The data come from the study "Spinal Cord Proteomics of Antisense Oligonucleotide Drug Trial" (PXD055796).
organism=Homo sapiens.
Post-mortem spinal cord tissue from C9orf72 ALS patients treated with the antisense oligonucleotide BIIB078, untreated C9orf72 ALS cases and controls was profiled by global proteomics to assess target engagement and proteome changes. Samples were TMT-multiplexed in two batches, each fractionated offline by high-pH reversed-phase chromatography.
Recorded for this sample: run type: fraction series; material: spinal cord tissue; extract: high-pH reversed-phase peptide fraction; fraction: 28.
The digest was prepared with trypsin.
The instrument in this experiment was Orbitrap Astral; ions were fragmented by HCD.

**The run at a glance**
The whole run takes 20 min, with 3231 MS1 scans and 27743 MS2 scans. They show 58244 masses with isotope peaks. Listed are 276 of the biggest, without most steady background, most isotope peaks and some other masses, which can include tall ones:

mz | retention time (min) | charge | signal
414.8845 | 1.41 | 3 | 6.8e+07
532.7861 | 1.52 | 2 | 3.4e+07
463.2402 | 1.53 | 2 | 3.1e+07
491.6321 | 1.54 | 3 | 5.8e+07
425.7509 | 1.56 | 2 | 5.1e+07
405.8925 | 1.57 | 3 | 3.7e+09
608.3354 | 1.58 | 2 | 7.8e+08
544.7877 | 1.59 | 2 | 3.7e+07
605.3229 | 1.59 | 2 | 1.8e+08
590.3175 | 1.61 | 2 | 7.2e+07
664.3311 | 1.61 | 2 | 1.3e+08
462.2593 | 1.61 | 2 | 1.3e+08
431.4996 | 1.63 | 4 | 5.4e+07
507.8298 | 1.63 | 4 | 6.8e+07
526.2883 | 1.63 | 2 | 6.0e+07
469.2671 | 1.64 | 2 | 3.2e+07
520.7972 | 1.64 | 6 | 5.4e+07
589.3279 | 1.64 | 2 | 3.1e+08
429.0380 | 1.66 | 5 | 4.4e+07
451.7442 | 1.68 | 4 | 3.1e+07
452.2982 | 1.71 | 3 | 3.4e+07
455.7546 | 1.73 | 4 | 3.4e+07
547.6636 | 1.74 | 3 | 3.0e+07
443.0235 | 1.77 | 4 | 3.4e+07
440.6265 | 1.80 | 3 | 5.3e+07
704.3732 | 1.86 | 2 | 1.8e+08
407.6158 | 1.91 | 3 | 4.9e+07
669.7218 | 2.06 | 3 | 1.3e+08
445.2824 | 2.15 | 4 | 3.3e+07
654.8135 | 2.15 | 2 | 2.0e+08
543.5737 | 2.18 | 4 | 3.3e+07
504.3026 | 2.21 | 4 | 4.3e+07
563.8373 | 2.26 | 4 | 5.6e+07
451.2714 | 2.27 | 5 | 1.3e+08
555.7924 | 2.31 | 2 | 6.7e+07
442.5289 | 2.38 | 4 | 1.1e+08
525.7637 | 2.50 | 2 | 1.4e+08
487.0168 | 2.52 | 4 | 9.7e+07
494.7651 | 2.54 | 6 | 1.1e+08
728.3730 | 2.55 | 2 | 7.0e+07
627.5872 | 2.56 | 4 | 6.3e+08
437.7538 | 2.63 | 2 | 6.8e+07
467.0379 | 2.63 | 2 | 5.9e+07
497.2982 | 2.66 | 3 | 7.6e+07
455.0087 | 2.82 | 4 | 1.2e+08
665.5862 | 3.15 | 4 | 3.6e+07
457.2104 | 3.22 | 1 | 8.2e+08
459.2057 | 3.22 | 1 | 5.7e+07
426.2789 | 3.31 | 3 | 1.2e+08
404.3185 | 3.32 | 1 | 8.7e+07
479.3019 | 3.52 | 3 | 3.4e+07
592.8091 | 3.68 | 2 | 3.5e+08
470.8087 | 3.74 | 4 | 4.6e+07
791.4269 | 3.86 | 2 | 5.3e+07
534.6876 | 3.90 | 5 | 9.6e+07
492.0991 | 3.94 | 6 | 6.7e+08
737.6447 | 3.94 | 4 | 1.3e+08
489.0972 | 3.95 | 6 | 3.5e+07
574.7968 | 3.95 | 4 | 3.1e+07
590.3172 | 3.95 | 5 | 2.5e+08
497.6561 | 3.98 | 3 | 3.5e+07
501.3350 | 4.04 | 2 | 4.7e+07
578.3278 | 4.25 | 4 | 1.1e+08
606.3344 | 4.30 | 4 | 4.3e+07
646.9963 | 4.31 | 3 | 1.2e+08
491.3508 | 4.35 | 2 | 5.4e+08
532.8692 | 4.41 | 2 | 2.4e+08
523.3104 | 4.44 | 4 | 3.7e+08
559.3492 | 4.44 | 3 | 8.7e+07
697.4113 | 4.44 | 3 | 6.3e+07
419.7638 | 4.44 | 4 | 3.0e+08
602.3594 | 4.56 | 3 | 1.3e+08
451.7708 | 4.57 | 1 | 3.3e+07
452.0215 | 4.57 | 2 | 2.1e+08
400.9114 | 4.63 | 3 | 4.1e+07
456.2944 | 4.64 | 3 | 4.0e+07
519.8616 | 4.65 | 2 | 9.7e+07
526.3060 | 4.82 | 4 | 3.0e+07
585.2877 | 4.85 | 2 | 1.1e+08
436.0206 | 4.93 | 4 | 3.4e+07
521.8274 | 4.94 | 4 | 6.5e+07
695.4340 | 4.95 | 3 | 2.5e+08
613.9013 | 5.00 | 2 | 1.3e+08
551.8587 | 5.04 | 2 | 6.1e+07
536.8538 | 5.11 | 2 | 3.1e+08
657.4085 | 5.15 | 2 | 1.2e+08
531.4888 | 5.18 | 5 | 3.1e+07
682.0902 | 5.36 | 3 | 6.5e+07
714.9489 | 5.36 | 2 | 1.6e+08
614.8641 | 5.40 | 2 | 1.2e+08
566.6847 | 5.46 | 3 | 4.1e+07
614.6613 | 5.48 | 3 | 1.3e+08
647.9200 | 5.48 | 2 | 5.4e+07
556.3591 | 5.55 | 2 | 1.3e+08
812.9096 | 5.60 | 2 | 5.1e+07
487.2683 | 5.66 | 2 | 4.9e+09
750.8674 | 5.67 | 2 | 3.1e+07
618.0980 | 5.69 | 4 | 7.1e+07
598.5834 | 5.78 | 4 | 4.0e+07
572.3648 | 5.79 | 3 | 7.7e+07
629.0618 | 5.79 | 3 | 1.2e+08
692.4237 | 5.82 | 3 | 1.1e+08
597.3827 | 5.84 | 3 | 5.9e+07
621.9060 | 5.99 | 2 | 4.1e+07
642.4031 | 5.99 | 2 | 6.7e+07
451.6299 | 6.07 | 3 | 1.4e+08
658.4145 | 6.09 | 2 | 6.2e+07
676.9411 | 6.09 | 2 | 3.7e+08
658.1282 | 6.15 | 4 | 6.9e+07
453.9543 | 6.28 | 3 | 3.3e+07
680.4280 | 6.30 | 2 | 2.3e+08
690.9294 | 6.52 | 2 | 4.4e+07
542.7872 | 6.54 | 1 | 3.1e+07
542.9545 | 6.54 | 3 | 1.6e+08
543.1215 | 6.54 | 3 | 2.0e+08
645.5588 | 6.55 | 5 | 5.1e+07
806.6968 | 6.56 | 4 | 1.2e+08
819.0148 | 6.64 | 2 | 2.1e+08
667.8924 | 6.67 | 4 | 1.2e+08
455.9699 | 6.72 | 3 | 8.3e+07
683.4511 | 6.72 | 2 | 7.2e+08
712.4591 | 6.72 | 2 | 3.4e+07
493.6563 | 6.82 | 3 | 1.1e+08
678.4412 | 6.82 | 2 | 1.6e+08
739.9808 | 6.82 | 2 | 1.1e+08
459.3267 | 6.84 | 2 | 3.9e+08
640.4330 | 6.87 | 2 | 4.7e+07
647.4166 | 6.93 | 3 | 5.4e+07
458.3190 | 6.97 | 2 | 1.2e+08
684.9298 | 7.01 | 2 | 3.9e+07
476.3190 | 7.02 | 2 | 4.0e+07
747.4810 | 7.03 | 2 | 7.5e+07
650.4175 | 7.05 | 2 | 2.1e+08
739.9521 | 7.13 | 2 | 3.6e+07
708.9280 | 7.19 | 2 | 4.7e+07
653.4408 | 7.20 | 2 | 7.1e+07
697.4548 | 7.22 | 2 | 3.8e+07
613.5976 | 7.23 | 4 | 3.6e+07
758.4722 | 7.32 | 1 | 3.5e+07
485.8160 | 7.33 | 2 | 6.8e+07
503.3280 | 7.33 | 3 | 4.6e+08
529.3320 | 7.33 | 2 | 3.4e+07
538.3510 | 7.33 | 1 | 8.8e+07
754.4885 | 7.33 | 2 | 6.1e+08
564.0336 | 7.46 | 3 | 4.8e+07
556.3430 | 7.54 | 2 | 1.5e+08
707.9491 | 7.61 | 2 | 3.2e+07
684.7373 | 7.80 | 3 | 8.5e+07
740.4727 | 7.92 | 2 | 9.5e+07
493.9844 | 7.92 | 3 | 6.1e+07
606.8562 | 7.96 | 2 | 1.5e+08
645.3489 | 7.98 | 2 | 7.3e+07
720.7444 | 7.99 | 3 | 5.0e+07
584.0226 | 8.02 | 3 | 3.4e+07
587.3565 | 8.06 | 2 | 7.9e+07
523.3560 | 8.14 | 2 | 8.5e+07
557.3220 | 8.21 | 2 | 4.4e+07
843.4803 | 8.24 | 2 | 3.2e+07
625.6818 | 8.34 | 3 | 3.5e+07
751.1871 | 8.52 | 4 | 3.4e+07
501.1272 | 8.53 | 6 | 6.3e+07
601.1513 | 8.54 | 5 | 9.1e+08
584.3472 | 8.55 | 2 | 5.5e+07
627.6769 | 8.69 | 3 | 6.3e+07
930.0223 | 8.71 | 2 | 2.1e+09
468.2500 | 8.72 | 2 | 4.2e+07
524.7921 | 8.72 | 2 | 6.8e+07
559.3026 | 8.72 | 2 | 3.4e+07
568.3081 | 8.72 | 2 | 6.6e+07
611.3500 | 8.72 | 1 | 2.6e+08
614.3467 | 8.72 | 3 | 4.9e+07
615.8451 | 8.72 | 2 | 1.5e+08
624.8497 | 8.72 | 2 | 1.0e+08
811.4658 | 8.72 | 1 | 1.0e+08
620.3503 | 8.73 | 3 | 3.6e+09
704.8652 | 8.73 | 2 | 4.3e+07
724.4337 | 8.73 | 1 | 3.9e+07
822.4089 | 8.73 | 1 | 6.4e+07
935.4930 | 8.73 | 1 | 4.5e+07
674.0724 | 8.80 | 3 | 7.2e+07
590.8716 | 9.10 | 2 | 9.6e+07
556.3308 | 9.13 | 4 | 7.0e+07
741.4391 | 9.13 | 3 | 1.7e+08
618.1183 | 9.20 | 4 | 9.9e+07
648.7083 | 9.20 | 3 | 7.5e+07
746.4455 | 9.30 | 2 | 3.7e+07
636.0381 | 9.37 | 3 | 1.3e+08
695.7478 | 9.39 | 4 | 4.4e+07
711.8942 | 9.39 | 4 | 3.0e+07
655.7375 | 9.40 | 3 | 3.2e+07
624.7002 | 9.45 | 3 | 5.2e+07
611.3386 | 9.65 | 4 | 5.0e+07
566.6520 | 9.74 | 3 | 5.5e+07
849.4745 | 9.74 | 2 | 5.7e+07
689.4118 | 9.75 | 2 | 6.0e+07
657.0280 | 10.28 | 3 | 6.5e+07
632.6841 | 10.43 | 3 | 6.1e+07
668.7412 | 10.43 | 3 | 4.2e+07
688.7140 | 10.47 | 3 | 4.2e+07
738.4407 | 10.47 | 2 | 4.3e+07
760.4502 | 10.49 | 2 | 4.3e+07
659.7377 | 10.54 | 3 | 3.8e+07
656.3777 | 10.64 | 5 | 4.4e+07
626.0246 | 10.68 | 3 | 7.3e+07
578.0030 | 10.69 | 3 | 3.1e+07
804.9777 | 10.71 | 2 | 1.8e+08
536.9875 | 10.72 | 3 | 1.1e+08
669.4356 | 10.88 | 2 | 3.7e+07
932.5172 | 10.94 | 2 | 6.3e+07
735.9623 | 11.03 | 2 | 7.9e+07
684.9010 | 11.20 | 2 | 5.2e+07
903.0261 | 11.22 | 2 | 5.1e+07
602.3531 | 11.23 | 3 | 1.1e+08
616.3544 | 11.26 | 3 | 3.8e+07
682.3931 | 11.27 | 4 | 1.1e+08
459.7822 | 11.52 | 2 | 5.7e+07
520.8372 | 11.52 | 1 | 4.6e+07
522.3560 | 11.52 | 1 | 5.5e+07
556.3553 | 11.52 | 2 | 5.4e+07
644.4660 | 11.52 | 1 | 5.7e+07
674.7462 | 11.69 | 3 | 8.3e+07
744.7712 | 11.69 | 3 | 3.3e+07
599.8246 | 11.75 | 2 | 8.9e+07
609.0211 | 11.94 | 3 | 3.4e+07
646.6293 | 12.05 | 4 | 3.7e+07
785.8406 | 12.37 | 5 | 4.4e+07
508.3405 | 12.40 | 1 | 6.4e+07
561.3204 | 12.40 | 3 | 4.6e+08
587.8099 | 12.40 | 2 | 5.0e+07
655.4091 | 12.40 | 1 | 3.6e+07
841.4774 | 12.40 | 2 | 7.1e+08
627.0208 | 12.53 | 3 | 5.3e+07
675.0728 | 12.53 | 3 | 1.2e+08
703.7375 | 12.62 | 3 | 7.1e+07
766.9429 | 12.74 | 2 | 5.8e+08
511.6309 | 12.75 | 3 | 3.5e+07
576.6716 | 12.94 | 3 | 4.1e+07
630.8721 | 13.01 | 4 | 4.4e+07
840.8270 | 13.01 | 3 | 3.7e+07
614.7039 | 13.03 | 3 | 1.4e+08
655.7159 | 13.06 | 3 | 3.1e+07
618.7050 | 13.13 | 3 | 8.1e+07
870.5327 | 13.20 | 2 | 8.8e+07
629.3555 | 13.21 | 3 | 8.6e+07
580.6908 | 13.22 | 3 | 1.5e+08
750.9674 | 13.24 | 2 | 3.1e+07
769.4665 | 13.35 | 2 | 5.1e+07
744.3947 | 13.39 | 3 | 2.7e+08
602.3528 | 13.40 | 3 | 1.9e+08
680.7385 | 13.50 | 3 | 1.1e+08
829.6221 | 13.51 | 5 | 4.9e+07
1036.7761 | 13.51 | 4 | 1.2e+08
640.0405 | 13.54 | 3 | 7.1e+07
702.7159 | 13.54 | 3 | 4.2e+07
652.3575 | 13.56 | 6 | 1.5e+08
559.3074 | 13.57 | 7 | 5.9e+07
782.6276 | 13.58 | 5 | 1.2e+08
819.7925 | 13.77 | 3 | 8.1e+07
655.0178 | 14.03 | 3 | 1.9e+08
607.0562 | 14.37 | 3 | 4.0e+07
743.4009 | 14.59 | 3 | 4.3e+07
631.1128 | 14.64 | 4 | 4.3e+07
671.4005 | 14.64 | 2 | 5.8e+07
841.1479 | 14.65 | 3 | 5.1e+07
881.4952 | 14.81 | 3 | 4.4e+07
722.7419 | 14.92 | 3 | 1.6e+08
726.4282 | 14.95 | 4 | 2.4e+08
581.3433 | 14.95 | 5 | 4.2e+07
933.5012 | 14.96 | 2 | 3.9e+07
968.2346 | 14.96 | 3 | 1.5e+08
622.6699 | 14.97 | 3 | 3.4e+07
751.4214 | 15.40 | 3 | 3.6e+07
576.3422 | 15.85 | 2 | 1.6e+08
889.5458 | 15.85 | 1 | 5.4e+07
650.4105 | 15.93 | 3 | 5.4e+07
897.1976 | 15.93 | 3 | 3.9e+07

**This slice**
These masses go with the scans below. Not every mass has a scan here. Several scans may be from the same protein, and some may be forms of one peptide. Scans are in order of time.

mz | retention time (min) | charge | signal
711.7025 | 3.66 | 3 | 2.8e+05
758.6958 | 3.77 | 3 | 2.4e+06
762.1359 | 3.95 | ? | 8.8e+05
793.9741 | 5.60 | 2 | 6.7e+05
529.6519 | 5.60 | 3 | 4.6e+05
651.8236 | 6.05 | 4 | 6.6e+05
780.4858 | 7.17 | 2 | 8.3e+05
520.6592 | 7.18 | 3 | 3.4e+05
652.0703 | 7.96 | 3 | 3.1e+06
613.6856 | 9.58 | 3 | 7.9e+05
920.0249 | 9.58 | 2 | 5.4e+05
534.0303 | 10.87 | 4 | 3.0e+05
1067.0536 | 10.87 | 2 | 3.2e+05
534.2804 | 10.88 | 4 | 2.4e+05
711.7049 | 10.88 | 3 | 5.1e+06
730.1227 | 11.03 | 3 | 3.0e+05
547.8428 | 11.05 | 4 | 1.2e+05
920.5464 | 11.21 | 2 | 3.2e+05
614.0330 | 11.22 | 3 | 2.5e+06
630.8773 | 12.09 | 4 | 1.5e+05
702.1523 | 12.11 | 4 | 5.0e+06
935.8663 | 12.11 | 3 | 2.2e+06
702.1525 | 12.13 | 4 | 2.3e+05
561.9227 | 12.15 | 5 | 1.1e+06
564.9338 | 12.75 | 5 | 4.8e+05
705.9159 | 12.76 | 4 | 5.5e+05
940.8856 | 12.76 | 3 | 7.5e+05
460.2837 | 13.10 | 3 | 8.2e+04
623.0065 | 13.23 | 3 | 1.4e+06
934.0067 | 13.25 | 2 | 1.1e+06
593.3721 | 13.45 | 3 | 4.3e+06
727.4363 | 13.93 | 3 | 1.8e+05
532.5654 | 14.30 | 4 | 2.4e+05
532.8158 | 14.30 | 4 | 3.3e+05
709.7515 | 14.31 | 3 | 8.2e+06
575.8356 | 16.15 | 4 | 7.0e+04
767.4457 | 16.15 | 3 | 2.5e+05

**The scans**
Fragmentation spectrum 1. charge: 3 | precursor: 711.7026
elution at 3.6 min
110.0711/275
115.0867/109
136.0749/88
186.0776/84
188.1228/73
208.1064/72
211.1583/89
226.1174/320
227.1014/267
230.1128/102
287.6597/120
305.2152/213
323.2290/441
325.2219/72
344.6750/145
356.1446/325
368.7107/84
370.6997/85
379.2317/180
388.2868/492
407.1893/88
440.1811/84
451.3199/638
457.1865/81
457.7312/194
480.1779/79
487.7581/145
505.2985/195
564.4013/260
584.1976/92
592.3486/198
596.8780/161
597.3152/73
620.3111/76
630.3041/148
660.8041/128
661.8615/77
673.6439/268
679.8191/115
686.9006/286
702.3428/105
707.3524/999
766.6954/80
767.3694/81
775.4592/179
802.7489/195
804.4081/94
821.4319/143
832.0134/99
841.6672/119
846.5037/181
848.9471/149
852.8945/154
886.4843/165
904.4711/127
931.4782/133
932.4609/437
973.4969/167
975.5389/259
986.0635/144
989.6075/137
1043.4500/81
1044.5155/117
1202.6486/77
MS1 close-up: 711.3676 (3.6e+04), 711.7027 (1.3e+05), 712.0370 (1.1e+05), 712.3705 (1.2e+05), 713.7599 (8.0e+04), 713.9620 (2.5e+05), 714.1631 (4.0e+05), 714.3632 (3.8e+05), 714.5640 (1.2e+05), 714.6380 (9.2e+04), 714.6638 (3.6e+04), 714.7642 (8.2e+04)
Assignment: (+304.21)-EASDPQPEEAD(-18.01)GGLK(+304.21) (0.85) or anything else (0.15)
Labelled peaks:
451.3199 y1
564.4013 y2
775.4592 y5
846.5037 y6
975.5389 y7
505.2985 b2
707.3524 b4
804.4081 b5
932.4609 b6
379.2317 y5-H2O 2+
904.4711 a6
356.1446 internal PEE
305.2152 whole tag

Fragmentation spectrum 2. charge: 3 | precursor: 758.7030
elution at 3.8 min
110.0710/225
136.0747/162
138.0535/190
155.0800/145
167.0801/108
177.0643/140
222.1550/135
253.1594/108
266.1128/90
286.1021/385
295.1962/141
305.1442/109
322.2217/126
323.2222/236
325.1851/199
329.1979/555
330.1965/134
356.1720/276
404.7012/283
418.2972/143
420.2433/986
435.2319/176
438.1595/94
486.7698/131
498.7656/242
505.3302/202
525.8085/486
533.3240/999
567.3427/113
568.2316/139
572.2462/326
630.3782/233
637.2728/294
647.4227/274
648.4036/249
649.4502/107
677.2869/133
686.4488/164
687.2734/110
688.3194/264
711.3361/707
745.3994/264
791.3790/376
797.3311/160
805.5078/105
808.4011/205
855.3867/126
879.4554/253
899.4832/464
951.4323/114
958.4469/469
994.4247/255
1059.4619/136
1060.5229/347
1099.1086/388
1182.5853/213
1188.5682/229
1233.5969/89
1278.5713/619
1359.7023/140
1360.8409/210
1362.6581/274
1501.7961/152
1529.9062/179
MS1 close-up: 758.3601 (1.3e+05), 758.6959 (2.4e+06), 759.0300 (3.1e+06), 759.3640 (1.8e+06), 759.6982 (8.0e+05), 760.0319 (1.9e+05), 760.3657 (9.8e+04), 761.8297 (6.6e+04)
Assignment: (+304.21)-DIPDPGPP(+15.99)GDQGPP(+15.99)GPDGPR (0.35) or anything else (0.65)
Labelled peaks:
329.1979 y3
711.3361 y7
356.1720 y7 2+
808.4011 y8
404.7012 y8 2+
1278.5713 y13
688.3194 y14 2+
420.2433 b1
533.3240 b2
630.3782 b3
745.3994 b4
899.4832 b6
791.3790 y8-NH3
505.3302 a2
286.1021 internal P(+15.99)GD

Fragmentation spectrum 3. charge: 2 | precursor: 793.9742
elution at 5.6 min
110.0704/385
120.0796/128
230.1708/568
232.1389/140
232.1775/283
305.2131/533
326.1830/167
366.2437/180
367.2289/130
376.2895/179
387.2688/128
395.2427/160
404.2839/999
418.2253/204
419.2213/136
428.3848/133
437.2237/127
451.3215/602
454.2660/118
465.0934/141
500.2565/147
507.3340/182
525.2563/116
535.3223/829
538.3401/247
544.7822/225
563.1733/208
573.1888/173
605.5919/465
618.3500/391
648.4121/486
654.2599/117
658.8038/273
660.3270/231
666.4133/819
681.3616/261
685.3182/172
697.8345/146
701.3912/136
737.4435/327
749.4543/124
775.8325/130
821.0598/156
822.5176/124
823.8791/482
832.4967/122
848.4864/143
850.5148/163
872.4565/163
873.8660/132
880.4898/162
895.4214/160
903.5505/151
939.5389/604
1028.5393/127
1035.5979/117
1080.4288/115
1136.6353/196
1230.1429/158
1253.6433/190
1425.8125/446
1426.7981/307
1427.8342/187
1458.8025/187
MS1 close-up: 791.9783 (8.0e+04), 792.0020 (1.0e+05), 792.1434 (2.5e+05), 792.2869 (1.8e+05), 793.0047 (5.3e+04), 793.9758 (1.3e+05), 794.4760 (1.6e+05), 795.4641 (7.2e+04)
Assignment: (+304.21)-VMLTTAGGTK(+304.21) (0.99)
Labelled peaks:
451.3215 y1
666.4133 y4
737.4435 y5
939.5389 y7
404.2839 b1
535.3223 b2
648.4121 b3
749.4543 b4
850.5148 b5
1035.5979 b8
1136.6353 b9
832.4967 b5-H2O
376.2895 a1
507.3340 a2
305.2131 whole tag

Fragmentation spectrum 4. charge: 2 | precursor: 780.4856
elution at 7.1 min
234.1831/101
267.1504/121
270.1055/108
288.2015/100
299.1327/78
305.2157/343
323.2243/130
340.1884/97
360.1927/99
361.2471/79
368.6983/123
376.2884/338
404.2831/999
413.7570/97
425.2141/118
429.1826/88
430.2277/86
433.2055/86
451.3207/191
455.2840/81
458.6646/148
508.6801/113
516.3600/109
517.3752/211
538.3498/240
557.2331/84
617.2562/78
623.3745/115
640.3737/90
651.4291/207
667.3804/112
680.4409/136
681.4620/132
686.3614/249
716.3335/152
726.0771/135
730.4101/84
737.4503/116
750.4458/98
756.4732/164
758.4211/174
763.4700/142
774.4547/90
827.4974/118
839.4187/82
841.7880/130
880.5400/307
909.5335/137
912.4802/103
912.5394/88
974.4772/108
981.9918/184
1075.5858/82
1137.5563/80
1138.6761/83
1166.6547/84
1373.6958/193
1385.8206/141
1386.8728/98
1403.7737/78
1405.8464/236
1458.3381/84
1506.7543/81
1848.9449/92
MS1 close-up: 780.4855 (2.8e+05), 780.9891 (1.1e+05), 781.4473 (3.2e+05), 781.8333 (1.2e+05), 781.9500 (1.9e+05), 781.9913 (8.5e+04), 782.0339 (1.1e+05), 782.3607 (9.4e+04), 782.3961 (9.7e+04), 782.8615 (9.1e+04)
Assignment: (+304.21)-VIYTQLSK(+304.21) (0.99)
Labelled peaks:
451.3207 y1
538.3498 y2
651.4291 y3
880.5400 y5
404.2831 b1
517.3752 b2
680.4409 b3
909.5335 b5
1138.6761 y7-H2O
763.4700 b4-H2O
376.2884 a1
430.2277 internal TQLS
305.2157 whole tag

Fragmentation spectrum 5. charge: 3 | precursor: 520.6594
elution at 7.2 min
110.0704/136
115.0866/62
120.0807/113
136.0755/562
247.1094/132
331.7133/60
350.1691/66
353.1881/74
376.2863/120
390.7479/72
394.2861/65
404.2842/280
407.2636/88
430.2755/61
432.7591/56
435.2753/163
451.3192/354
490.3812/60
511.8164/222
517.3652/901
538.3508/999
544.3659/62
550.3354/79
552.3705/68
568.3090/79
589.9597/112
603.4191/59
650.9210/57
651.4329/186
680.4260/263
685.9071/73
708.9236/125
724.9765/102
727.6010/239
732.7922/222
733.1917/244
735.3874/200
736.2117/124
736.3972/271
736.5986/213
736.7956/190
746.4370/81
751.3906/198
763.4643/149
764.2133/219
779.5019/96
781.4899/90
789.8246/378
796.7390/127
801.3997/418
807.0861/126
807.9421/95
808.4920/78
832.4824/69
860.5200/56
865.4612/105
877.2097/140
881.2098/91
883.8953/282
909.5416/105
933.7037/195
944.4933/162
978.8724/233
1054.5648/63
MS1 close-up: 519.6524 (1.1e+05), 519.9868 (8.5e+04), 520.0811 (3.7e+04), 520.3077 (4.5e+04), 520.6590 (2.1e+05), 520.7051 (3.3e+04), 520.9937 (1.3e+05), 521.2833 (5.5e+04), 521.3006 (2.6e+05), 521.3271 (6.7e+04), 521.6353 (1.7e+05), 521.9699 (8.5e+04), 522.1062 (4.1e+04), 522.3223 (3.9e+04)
Same neutral mass as scan 4, in a different charge state and at about the same time. The peaks in common include scan 4's b1, b2, b3, b5, y1, y2 and y3.
Assignment: (+304.21)-VIYTQLSK(+304.21) (0.99)
Labelled peaks:
451.3192 y1
538.3508 y2
651.4329 y3
779.5019 y4
404.2842 b1
517.3652 b2
680.4260 b3
781.4899 b4
909.5416 b5
763.4643 b4-H2O
376.2863 a1
136.0755 immonium Y

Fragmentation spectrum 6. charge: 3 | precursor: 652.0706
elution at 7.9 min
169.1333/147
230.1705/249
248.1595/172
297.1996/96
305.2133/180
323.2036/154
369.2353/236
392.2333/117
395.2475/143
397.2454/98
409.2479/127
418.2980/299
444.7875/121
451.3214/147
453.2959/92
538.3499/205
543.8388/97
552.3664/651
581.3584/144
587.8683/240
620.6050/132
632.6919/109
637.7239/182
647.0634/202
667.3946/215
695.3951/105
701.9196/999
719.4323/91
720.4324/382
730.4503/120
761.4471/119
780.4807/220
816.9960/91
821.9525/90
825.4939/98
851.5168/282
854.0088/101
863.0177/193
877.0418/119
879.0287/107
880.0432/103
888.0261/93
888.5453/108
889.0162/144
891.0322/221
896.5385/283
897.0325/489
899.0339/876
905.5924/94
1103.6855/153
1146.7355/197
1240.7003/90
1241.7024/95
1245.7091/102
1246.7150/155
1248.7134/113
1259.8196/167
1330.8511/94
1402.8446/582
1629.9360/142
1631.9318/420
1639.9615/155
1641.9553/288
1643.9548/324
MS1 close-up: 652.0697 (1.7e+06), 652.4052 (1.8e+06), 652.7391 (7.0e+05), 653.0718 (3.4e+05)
Assignment: (+304.21)-LYRPVAVALDTK(+304.21) (0.99)
Labelled peaks:
451.3214 y1
552.3664 y2
667.3946 y3
780.4807 y4
851.5168 y5
418.2980 b1
581.3584 b2
369.2353 b3 2+
1103.6855 b7
587.8683 b8 2+
1402.8446 b10
701.9196 b10 2+
720.4324 b3-NH3
409.2479 b4-NH3 2+
543.8388 b7-NH3 2+
305.2133 whole tag

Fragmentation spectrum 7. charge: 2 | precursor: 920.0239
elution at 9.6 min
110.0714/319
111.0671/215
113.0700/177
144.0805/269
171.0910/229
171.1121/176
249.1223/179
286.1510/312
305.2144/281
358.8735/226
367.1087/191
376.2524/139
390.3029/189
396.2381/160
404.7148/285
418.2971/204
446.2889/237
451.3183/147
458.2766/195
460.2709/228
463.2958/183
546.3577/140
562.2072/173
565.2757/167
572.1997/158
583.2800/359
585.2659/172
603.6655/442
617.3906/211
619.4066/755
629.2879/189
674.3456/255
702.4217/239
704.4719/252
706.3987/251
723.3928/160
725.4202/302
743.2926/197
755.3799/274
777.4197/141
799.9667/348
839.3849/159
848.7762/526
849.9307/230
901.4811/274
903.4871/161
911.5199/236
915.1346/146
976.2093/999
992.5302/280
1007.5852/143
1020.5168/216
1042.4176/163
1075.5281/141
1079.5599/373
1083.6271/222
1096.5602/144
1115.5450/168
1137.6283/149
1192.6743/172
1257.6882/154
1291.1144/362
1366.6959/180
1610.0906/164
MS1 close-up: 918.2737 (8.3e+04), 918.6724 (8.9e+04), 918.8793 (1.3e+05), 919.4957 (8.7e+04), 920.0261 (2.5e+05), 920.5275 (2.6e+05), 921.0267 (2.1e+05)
Assignment: (+304.21)-LQAC(+57.02)GWSLPAK(+304.21) (0.90)
Labelled peaks:
451.3183 y1
619.4066 y3
418.2971 b1
546.3577 b2
617.3906 b3
777.4197 b4
1020.5168 b6
390.3029 a1
992.5302 a6
305.2144 whole tag

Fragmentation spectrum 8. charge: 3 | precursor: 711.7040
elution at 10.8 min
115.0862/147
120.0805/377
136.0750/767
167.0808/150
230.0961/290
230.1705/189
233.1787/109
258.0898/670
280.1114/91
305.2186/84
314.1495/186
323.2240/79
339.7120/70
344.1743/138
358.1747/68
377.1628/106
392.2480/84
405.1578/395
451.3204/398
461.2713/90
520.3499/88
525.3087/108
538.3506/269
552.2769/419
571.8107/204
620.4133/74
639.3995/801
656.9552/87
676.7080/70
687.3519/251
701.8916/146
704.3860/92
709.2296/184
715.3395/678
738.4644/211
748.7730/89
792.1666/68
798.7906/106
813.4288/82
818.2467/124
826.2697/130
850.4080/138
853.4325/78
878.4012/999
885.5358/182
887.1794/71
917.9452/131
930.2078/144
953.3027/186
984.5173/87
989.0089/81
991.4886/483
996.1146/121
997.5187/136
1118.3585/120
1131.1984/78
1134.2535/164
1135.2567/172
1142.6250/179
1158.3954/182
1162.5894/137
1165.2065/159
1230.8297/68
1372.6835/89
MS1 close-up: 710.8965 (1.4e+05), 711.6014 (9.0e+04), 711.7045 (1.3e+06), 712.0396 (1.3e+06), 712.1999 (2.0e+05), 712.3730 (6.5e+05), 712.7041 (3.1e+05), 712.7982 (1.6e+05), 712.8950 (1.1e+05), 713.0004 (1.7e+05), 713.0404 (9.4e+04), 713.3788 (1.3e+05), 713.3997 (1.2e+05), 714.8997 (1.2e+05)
Assignment: (+304.21)-SC(+57.02)YYLPC(+57.02)FVTSK(+304.21) (0.99)
Labelled peaks:
451.3204 y1
538.3506 y2
639.3995 y3
738.4644 y4
885.5358 y5
1142.6250 y7
571.8107 y7 2+
392.2480 b1
552.2769 b2
715.3395 b3
878.4012 b4
991.4886 b5
687.3519 a3
850.4080 a4
230.0961 internal PC(+57.02)-CO
258.0898 internal PC(+57.02)
405.1578 internal PC(+57.02)F
120.0805 immonium F
136.0750 immonium Y

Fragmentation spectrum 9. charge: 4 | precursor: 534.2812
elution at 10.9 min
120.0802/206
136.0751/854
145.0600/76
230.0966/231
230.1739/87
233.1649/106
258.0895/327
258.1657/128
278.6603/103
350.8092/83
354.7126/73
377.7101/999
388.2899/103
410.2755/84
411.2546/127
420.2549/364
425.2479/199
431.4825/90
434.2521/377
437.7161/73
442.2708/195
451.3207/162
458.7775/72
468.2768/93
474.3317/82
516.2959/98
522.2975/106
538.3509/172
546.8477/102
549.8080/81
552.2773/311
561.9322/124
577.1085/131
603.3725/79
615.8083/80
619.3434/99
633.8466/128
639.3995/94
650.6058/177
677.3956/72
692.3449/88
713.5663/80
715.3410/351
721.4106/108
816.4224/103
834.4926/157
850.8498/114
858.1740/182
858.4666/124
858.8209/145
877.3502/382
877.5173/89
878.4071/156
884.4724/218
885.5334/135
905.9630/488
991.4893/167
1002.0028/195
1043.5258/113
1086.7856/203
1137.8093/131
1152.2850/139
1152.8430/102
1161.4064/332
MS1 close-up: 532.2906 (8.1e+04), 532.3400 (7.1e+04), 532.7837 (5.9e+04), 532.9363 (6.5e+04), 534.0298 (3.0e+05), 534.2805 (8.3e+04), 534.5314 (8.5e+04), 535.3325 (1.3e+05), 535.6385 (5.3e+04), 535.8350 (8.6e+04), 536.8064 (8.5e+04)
Assignment: (+304.21)-SC(+57.02)YYLPC(+57.02)FVTSK(+304.21) picked at isotope +1 (0.99)
Labelled peaks:
451.3207 y1
538.3509 y2
639.3995 y3
885.5334 y5
552.2773 b2
715.3410 b3
878.4071 b4
991.4893 b5
120.0802 immonium F
136.0751 immonium Y

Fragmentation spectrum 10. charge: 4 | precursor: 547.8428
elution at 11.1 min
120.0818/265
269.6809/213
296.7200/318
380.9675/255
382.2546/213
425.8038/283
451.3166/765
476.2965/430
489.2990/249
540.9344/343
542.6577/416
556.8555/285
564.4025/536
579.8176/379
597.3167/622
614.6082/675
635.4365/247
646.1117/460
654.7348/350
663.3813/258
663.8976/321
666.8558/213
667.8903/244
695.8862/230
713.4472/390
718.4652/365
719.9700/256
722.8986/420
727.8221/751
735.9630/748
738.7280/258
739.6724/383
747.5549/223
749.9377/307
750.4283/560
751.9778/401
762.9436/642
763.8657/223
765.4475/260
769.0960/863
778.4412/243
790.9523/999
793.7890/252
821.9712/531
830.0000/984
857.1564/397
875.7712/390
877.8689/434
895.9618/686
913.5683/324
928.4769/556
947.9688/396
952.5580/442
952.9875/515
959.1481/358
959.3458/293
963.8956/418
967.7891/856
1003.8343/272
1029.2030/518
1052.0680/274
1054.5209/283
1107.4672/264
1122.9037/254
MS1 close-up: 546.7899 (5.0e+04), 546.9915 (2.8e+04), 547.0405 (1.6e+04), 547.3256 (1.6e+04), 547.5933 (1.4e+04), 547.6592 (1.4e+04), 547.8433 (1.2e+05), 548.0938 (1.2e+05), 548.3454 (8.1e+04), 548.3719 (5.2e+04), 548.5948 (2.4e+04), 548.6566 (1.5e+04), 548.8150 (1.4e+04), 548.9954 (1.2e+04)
Assignment: (+304.21)-IK(+304.21)FDDVVQAIK(+304.21) (0.90)
Labelled peaks:
451.3166 y1
564.4025 y2
635.4365 y3
382.2546 y4 2+
425.8038 b2 2+
556.8555 b4 2+
663.8976 b6 2+
713.4472 b7 2+
120.0818 immonium F

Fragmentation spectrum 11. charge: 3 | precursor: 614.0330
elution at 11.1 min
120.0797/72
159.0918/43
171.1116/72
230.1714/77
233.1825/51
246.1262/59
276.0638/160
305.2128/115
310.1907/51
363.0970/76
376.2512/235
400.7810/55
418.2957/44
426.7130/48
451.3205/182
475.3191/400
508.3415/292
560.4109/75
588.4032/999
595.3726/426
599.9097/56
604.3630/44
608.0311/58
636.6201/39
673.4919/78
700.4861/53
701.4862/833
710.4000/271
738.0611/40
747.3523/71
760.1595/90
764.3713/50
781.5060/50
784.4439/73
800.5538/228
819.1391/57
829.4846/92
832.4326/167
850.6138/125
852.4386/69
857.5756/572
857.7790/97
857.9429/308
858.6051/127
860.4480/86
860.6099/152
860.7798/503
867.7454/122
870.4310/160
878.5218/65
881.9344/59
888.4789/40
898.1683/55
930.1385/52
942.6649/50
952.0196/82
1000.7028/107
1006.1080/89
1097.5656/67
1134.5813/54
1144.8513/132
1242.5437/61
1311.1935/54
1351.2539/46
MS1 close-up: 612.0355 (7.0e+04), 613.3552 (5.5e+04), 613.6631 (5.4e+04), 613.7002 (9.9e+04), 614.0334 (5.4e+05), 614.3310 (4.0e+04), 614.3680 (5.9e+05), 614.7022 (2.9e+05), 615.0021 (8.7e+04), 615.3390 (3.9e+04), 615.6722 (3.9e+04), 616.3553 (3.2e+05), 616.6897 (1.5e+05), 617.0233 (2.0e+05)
Assignment: (+304.21)-AVLLVGLC(+57.02)DSGK(+304.21) (0.99)
Labelled peaks:
451.3205 y1
508.3415 y2
595.3726 y3
710.4000 y4
870.4310 y5
376.2512 b1
475.3191 b2
588.4032 b3
701.4862 b4
800.5538 b5
857.5756 b6
426.7130 y5-H2O 2+
560.4109 a3
673.4919 a4
608.0311 precursor-H2O 3+
171.1116 internal GL
276.0638 internal C(+57.02)D
363.0970 internal C(+57.02)DS
305.2128 whole tag

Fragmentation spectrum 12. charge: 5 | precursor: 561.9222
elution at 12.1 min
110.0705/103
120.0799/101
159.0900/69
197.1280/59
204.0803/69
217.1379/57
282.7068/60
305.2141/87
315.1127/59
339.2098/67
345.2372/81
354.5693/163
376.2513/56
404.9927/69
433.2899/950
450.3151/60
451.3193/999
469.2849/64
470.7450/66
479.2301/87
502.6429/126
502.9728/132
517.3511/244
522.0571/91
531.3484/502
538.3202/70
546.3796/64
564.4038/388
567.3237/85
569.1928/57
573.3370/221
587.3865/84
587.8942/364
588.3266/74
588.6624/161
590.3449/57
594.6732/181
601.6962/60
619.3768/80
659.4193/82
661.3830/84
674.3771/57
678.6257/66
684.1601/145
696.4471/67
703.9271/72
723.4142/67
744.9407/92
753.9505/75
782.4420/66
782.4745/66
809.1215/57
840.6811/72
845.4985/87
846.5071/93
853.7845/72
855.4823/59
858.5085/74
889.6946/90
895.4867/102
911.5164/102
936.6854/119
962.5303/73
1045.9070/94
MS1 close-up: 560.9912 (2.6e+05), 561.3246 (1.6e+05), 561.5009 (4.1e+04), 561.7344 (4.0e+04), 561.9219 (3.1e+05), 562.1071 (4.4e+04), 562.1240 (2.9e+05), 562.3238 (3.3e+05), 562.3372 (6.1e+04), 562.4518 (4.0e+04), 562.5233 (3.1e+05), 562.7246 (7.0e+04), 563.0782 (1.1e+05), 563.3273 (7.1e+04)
Assignment: (+304.21)-AGK(+304.21)PVIC(+57.02)ATQM(+15.99)LESMIK(+304.21) (0.98)
Labelled peaks:
451.3193 y1
564.4038 y2
282.7068 y2 2+
782.4745 y4
911.5164 y5
376.2513 b1
433.2899 b3 2+
531.3484 b5 2+
587.8942 b6 2+
753.9505 b9 2+
744.9407 b9-H2O 2+
197.1280 internal PV
587.3865 internal GK(+304.21)P
305.2141 whole tag

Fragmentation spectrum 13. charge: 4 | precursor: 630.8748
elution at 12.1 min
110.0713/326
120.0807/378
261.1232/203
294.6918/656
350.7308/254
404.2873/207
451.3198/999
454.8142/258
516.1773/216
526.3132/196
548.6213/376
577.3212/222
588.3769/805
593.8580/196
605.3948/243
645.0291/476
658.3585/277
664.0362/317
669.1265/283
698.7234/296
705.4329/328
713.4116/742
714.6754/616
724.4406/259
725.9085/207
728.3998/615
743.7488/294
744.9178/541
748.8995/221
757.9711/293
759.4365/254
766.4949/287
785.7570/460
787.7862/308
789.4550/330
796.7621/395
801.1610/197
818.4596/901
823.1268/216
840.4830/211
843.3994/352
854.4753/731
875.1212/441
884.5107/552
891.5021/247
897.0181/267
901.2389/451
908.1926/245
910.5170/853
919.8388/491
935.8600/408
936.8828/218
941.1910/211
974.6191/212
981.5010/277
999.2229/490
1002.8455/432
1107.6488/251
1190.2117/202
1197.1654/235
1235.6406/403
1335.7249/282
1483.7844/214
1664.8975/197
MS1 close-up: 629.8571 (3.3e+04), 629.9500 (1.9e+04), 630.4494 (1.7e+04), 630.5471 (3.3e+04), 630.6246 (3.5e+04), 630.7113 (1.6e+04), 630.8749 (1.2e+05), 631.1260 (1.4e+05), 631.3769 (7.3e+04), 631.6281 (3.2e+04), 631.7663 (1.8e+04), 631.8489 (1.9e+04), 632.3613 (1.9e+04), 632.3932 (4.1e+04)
Assignment: (+304.21)-VTSIADRLNVDFALIHK(+304.21) (0.99)
Labelled peaks:
451.3198 y1
588.3769 y2
294.6918 y2 2+
404.2873 b1
705.4329 b4
891.5021 b6
744.9178 b11 2+
818.4596 b12 2+
910.5170 b14 2+
110.0713 immonium H
120.0807 immonium F

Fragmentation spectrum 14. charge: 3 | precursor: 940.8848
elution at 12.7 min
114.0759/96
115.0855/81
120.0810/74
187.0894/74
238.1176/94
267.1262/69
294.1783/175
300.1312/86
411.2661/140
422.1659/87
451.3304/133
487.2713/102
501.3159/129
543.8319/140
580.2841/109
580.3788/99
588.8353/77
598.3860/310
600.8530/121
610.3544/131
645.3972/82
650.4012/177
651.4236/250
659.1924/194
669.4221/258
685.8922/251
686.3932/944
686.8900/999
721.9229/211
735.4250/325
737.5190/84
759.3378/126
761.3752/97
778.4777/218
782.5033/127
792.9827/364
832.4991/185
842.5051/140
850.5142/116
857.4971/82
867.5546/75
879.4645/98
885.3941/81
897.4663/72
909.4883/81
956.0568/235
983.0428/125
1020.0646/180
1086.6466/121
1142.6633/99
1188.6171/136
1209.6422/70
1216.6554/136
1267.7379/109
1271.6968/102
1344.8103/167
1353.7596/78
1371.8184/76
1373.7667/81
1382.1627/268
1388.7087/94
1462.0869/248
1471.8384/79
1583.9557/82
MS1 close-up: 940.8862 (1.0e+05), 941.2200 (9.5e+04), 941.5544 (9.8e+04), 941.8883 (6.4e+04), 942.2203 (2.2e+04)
Assignment: (+304.21)-K(+304.21)EYGGLDVLVNNAGIAFK(+304.21) (0.90)
Labelled peaks:
598.3860 y2
669.4221 y3
782.5033 y4
737.5190 b1
1086.6466 b4
543.8319 b4 2+
686.3932 b7 2+
1583.9557 b9
956.0568 b12 2+
1020.0646 b14 2+
580.3788 y2-H2O
1353.7596 b7-H2O
983.0428 b13-NH3 2+
300.1312 internal NNA
120.0810 immonium F
686.8900 b7 2+ iso1

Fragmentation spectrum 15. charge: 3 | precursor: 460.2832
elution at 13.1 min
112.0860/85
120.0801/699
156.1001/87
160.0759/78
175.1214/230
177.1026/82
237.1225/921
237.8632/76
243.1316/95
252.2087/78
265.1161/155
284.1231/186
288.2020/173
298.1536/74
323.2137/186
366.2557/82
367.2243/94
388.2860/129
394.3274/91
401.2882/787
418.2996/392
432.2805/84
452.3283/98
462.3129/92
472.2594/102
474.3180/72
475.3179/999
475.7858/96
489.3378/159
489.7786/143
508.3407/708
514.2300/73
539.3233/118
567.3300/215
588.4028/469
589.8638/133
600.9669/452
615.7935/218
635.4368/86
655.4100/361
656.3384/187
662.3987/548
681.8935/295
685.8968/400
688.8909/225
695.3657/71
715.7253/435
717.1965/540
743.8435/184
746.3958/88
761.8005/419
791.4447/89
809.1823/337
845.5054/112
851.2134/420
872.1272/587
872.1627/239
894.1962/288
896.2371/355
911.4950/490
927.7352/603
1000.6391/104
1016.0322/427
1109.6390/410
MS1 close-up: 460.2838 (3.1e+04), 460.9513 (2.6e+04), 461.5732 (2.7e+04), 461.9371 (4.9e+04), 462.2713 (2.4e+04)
Assignment: (+304.21)-IGLENFLLR (0.99)
Labelled peaks:
175.1214 y1
288.2020 y2
401.2882 y3
662.3987 y5
791.4447 y6
418.2996 b1
475.3179 b2
588.4028 b3
112.0860 immonium R-NH3
120.0801 immonium F

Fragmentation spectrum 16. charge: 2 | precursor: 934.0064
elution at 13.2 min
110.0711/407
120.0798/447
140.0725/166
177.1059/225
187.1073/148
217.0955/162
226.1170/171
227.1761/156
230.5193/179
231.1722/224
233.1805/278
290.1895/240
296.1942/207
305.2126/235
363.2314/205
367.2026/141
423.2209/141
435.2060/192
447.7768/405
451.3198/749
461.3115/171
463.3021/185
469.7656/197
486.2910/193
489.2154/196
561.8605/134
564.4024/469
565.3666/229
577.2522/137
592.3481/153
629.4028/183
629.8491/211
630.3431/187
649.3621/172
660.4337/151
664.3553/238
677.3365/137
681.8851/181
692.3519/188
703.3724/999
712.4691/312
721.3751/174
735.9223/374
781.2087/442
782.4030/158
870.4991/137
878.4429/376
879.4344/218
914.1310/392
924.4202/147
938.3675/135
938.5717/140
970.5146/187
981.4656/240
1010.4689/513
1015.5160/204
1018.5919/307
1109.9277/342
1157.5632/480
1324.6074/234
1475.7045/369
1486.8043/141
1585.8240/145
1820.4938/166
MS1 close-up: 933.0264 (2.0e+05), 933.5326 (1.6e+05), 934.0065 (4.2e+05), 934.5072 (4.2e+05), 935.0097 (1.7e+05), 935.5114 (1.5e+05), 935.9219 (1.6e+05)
Assignment: (+304.21)-WTGDNMFFIK(+304.21) (0.99)
Labelled peaks:
451.3198 y1
564.4024 y2
592.3481 b2
649.3621 b3
878.4429 b5
463.3021 a1
120.0798 immonium F
305.2126 whole tag

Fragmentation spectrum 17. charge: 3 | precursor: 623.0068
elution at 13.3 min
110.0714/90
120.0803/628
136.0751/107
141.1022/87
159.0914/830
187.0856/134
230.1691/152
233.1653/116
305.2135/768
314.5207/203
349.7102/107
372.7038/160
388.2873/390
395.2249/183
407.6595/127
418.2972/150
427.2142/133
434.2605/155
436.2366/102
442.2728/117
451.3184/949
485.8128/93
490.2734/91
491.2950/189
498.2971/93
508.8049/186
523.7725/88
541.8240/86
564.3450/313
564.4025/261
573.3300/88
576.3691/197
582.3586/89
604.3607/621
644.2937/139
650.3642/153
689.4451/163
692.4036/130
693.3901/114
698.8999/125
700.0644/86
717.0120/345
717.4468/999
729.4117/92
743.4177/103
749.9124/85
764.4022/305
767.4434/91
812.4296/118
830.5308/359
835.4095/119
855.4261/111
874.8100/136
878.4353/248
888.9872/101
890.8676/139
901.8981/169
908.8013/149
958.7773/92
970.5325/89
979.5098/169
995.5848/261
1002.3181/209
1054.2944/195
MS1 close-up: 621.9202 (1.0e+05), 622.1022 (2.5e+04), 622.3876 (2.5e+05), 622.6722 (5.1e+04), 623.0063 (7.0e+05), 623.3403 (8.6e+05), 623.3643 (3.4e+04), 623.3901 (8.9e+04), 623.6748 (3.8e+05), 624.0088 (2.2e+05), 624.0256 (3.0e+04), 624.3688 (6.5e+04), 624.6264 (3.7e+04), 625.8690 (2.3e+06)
Same neutral mass as scan 16, at another charge and at about the same time. The peaks in common include scan 16's b5, y1 and y2.
Assignment: (+304.21)-WTGDNMFFIK(+304.21) (0.99)
Labelled peaks:
451.3184 y1
564.4025 y2
491.2950 b1
764.4022 b4
878.4353 b5
564.3450 a2
120.0803 immonium F
159.0914 immonium W
305.2135 whole tag

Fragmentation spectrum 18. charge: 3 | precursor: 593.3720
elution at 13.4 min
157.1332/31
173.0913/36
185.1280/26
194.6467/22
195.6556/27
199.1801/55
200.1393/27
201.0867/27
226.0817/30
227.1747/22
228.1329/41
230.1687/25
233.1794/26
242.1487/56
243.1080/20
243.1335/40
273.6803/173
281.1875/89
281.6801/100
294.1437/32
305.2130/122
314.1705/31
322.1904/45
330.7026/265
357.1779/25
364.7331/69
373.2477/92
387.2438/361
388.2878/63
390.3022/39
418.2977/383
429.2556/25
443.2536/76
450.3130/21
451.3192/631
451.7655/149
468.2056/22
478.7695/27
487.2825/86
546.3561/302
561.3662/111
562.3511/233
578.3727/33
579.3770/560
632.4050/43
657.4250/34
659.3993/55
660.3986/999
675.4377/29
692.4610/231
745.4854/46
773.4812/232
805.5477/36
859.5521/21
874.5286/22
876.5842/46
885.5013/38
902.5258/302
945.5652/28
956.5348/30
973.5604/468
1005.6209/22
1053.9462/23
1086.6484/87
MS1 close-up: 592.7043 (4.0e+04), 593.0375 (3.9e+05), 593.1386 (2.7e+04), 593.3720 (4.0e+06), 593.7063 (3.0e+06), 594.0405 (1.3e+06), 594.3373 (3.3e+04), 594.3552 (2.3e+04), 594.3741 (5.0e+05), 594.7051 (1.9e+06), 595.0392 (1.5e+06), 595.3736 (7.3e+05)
Assignment: (+304.21)-IQNLEALLQK(+304.21) (0.99)
Labelled peaks:
451.3192 y1
579.3770 y2
692.4610 y3
805.5477 y4
876.5842 y5
1005.6209 y6
418.2977 b1
546.3561 b2
660.3986 b3
773.4812 b4
902.5258 b5
973.5604 b6
1086.6484 b7
561.3662 y2-H2O
562.3511 y2-NH3
281.6801 y2-NH3 2+
675.4377 y3-NH3
859.5521 y5-NH3
885.5013 b5-NH3
956.5348 b6-NH3
390.3022 a1
632.4050 a3
745.4854 a4
874.5286 a5
945.5652 a6
157.1332 internal AL-CO
173.0913 internal EA-CO
185.1280 internal AL
199.1801 internal LL-CO
200.1393 internal NL-CO
201.0867 internal EA
227.1747 internal LL
228.1329 internal NL
242.1487 internal LQ
243.1080 internal QN
243.1335 internal LE
314.1705 internal LEA
357.1779 internal NLE
305.2130 whole tag

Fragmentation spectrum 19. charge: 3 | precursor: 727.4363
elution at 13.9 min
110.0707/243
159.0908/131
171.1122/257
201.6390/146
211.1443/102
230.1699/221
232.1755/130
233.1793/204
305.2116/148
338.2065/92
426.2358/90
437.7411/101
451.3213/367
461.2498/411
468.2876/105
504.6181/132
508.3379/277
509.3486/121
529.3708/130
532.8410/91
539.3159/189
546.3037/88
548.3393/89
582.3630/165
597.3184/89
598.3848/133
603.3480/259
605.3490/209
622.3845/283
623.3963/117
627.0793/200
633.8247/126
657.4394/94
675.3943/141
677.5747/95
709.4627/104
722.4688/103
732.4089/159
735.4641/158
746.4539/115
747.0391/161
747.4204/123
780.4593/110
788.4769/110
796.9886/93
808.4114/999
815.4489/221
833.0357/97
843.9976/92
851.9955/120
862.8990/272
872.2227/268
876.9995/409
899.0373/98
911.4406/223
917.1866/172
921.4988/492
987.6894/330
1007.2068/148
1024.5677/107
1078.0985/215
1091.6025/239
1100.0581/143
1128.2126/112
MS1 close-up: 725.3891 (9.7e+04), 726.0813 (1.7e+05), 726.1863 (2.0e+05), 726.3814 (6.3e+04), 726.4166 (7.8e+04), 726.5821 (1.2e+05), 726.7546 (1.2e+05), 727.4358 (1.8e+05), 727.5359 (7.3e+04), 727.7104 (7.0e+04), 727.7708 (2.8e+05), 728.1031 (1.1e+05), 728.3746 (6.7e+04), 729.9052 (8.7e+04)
Assignment: (+304.21)-YAPDGILGLQLINGK(+304.21) (0.99)
Labelled peaks:
451.3213 y1
508.3379 y2
622.3845 y3
735.4641 y4
539.3159 b2
808.4114 b5
921.4988 b6
1091.6025 b8
605.3490 y3-NH3
305.2116 whole tag

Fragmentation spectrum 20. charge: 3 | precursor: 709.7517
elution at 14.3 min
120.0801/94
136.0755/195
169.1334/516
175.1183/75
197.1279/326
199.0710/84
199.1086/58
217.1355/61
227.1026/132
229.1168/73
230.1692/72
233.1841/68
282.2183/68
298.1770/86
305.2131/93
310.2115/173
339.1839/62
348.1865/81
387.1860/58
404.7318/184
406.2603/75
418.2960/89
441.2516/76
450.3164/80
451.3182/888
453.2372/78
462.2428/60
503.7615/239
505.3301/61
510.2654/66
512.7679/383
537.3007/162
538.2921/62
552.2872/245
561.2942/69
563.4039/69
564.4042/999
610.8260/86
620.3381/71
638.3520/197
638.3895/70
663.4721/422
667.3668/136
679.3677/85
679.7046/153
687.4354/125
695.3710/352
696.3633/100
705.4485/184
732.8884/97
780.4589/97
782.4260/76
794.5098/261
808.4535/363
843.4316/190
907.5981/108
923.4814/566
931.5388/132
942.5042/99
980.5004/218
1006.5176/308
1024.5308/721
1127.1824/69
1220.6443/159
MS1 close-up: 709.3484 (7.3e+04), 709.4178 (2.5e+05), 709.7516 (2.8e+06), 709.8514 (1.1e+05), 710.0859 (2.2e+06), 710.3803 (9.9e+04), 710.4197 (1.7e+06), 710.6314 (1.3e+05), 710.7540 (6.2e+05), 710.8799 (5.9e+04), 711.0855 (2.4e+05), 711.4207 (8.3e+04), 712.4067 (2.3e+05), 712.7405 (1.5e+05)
Assignment: (+304.21)-TMTGLDTPVLMVIK(+304.21) (0.99)
Labelled peaks:
451.3182 y1
564.4042 y2
663.4721 y3
794.5098 y4
907.5981 y5
406.2603 b1
537.3007 b2
638.3520 b3
695.3710 b4
808.4535 b5
923.4814 b6
1024.5308 b7
1220.6443 b9
620.3381 b3-H2O
1006.5176 b7-H2O
780.4589 a5
169.1334 internal PV-CO
197.1279 internal PV
199.1086 internal TP
229.1168 internal LD
298.1770 internal TPV
310.2115 internal PVL
387.1860 internal TGLD
441.2516 internal PVLM
305.2131 whole tag

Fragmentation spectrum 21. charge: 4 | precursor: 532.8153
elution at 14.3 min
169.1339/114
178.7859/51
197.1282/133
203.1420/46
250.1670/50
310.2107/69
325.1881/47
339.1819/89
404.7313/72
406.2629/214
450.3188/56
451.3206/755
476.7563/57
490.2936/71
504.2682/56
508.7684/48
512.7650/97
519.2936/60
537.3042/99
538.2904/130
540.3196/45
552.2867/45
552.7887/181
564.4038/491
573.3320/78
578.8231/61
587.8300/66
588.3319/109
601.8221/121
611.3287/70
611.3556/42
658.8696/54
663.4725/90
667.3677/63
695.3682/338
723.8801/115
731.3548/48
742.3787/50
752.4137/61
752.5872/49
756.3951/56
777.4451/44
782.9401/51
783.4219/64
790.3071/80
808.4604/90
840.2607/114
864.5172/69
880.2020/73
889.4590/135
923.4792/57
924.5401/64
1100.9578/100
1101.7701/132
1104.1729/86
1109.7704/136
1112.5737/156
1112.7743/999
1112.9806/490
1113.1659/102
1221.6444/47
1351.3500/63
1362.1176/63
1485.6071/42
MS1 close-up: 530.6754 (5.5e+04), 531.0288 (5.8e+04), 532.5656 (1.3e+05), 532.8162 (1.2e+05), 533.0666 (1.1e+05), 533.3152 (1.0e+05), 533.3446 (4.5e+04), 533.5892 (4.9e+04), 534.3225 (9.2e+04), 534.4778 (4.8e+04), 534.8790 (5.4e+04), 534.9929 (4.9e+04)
Assignment: (+304.21)-TMTGLDTPVLMVIK(+304.21) picked at isotope +1 (0.99)
Labelled peaks:
451.3206 y1
564.4038 y2
663.4725 y3
406.2629 b1
537.3042 b2
695.3682 b4
808.4604 b5
923.4792 b6
519.2936 b2-H2O
310.2107 internal PVL
540.3196 internal PVLMV

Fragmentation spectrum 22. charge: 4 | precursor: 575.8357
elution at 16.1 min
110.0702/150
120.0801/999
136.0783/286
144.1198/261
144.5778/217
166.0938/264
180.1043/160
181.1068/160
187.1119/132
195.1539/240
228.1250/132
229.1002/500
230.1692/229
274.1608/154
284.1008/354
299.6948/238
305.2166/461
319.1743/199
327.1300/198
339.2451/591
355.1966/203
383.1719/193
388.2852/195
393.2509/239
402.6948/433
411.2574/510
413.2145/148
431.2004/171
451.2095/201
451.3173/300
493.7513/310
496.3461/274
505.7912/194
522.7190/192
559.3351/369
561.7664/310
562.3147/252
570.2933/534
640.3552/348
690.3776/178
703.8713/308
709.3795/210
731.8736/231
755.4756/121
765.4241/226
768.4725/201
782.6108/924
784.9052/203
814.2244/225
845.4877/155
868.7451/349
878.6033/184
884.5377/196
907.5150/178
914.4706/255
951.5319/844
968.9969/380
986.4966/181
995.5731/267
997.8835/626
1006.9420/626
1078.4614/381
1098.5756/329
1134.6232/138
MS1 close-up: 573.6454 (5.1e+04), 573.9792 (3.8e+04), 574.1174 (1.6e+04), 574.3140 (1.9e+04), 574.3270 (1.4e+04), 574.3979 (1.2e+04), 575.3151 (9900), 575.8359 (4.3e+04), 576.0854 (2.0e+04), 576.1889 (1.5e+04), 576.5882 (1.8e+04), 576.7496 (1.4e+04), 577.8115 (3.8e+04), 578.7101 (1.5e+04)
Assignment: (+304.21)-EQFFEIPMPSIILK(+304.21) (0.90)
Labelled peaks:
451.3173 y1
339.2451 y3 2+
562.3147 b2
709.3795 b3
1098.5756 b6
120.0801 immonium F

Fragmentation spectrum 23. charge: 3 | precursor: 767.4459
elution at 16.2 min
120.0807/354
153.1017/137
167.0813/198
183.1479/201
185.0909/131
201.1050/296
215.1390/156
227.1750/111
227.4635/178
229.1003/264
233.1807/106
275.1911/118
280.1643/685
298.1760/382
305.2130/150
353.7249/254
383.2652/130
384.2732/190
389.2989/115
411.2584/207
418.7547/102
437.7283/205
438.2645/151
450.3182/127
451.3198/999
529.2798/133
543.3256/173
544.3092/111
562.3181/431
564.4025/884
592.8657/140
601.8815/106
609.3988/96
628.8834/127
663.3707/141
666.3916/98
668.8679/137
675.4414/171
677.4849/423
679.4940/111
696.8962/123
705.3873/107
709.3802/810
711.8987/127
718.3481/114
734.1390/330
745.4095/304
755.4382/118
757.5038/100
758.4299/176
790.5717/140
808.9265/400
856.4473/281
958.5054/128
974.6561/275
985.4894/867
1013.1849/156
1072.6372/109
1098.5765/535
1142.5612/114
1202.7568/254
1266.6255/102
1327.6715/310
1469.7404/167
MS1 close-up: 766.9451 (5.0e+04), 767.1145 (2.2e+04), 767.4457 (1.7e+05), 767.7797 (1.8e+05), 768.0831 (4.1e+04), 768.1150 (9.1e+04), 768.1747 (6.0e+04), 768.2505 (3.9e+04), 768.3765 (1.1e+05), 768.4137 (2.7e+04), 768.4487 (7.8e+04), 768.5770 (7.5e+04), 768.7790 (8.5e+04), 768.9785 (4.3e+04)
The same neutral mass as scan 22, at another charge and at about the same time. Recurring here: that scan's b2, b3, b6 and y1.
Assignment: (+304.21)-EQFFEIPMPSIILK(+304.21) (0.99)
Labelled peaks:
451.3198 y1
564.4025 y2
677.4849 y3
790.5717 y4
974.6561 y6
1202.7568 y8
601.8815 y8 2+
562.3181 b2
709.3802 b3
856.4473 b4
985.4894 b5
1098.5765 b6
592.8657 y8-H2O 2+
544.3092 b2-H2O
167.0813 internal PS-H2O
185.0909 internal PS
201.1050 internal PM-CO
227.1750 internal II
229.1003 internal PM
280.1643 internal PSI-H2O
298.1760 internal PSI
411.2584 internal PSII
120.0807 immonium F
305.2130 whole tag

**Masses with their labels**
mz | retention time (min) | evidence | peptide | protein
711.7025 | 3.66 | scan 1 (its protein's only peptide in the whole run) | (+304.21)-EASDPQPEEAD(-18.01)GGLK(+304.21) | CAPZA1 (rests on one peptide)
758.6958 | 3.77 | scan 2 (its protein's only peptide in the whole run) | (+304.21)-DIPDPGPP(+15.99)GDQGPP(+15.99)GPDGPR (only a guess) | COL4A4, if the peptide is right (rests on one peptide)
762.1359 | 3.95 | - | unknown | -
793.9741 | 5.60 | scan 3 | (+304.21)-VMLTTAGGTK(+304.21) | MYO6
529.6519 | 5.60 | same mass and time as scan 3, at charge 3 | (+304.21)-VMLTTAGGTK(+304.21) | MYO6
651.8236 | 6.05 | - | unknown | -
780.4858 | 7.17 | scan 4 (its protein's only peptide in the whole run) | (+304.21)-VIYTQLSK(+304.21) | IKBKB (rests on one peptide)
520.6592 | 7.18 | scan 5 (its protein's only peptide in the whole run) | (+304.21)-VIYTQLSK(+304.21) | IKBKB (rests on one peptide)
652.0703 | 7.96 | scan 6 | (+304.21)-LYRPVAVALDTK(+304.21) | PKM
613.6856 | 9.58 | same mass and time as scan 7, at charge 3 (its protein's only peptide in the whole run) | (+304.21)-LQAC(+57.02)GWSLPAK(+304.21) | MAPK8IP3 (rests on one peptide)
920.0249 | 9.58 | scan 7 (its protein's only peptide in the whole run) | (+304.21)-LQAC(+57.02)GWSLPAK(+304.21) | MAPK8IP3 (rests on one peptide)
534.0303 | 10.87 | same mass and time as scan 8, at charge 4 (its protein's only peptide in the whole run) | (+304.21)-SC(+57.02)YYLPC(+57.02)FVTSK(+304.21) | TIMP3 (rests on one peptide)
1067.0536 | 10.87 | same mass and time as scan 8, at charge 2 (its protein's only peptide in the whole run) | (+304.21)-SC(+57.02)YYLPC(+57.02)FVTSK(+304.21) | TIMP3 (rests on one peptide)
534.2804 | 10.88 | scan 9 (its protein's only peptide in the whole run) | (+304.21)-SC(+57.02)YYLPC(+57.02)FVTSK(+304.21) picked at isotope +1 | TIMP3 (rests on one peptide)
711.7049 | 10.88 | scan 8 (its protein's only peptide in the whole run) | (+304.21)-SC(+57.02)YYLPC(+57.02)FVTSK(+304.21) | TIMP3 (rests on one peptide)
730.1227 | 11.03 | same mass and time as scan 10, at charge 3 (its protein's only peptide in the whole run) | (+304.21)-IK(+304.21)FDDVVQAIK(+304.21) | PLCG2 (rests on one peptide)
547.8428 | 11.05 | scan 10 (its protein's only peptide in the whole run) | (+304.21)-IK(+304.21)FDDVVQAIK(+304.21) | PLCG2 (rests on one peptide)
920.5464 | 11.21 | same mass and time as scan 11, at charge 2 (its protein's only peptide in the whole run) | (+304.21)-AVLLVGLC(+57.02)DSGK(+304.21) | SRPRB (rests on one peptide)
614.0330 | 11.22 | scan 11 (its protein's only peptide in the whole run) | (+304.21)-AVLLVGLC(+57.02)DSGK(+304.21) | SRPRB (rests on one peptide)
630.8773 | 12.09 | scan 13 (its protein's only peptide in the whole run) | (+304.21)-VTSIADRLNVDFALIHK(+304.21) | PRPS1 (rests on one peptide)
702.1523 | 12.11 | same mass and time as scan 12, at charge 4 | (+304.21)-AGK(+304.21)PVIC(+57.02)ATQM(+15.99)LESMIK(+304.21) | PKM
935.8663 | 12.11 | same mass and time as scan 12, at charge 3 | (+304.21)-AGK(+304.21)PVIC(+57.02)ATQM(+15.99)LESMIK(+304.21) | PKM
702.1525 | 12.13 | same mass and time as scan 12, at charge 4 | (+304.21)-AGK(+304.21)PVIC(+57.02)ATQM(+15.99)LESMIK(+304.21) | PKM
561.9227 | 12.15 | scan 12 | (+304.21)-AGK(+304.21)PVIC(+57.02)ATQM(+15.99)LESMIK(+304.21) | PKM
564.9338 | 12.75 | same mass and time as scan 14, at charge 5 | (+304.21)-K(+304.21)EYGGLDVLVNNAGIAFK(+304.21) | CBR1
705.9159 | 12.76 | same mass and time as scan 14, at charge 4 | (+304.21)-K(+304.21)EYGGLDVLVNNAGIAFK(+304.21) | CBR1
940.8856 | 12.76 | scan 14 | (+304.21)-K(+304.21)EYGGLDVLVNNAGIAFK(+304.21) | CBR1
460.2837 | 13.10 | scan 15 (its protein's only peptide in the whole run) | (+304.21)-IGLENFLLR | SNX4 (rests on one peptide)
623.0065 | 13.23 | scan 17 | (+304.21)-WTGDNMFFIK(+304.21) | OXR1
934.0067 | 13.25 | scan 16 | (+304.21)-WTGDNMFFIK(+304.21) | OXR1
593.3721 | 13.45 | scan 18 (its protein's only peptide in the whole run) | (+304.21)-IQNLEALLQK(+304.21) | EEA1 (rests on one peptide)
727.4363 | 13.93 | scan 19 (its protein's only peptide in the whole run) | (+304.21)-YAPDGILGLQLINGK(+304.21) | GRIN1 (rests on one peptide)
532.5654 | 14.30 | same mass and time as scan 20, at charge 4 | (+304.21)-TMTGLDTPVLMVIK(+304.21) | OXR1
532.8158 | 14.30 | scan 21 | (+304.21)-TMTGLDTPVLMVIK(+304.21) picked at isotope +1 | OXR1
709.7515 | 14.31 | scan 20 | (+304.21)-TMTGLDTPVLMVIK(+304.21) | OXR1
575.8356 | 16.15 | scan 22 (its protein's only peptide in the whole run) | (+304.21)-EQFFEIPMPSIILK(+304.21) | GDPD1 (rests on one peptide)
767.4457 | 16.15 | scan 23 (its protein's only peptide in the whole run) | (+304.21)-EQFFEIPMPSIILK(+304.21) | GDPD1 (rests on one peptide)

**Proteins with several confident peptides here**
- Scans 6 and 12: 2 peptides of Pyruvate kinase PKM (PKM, P14618). These scans cover residues 104-115 and 320-336 of its 531 residues.
- Scans 16, 17, 20 and 21: 2 peptides of Oxidation resistance protein 1 (OXR1, Q8N573). These scans cover residues 755-768 and 809-818 of its 874 residues.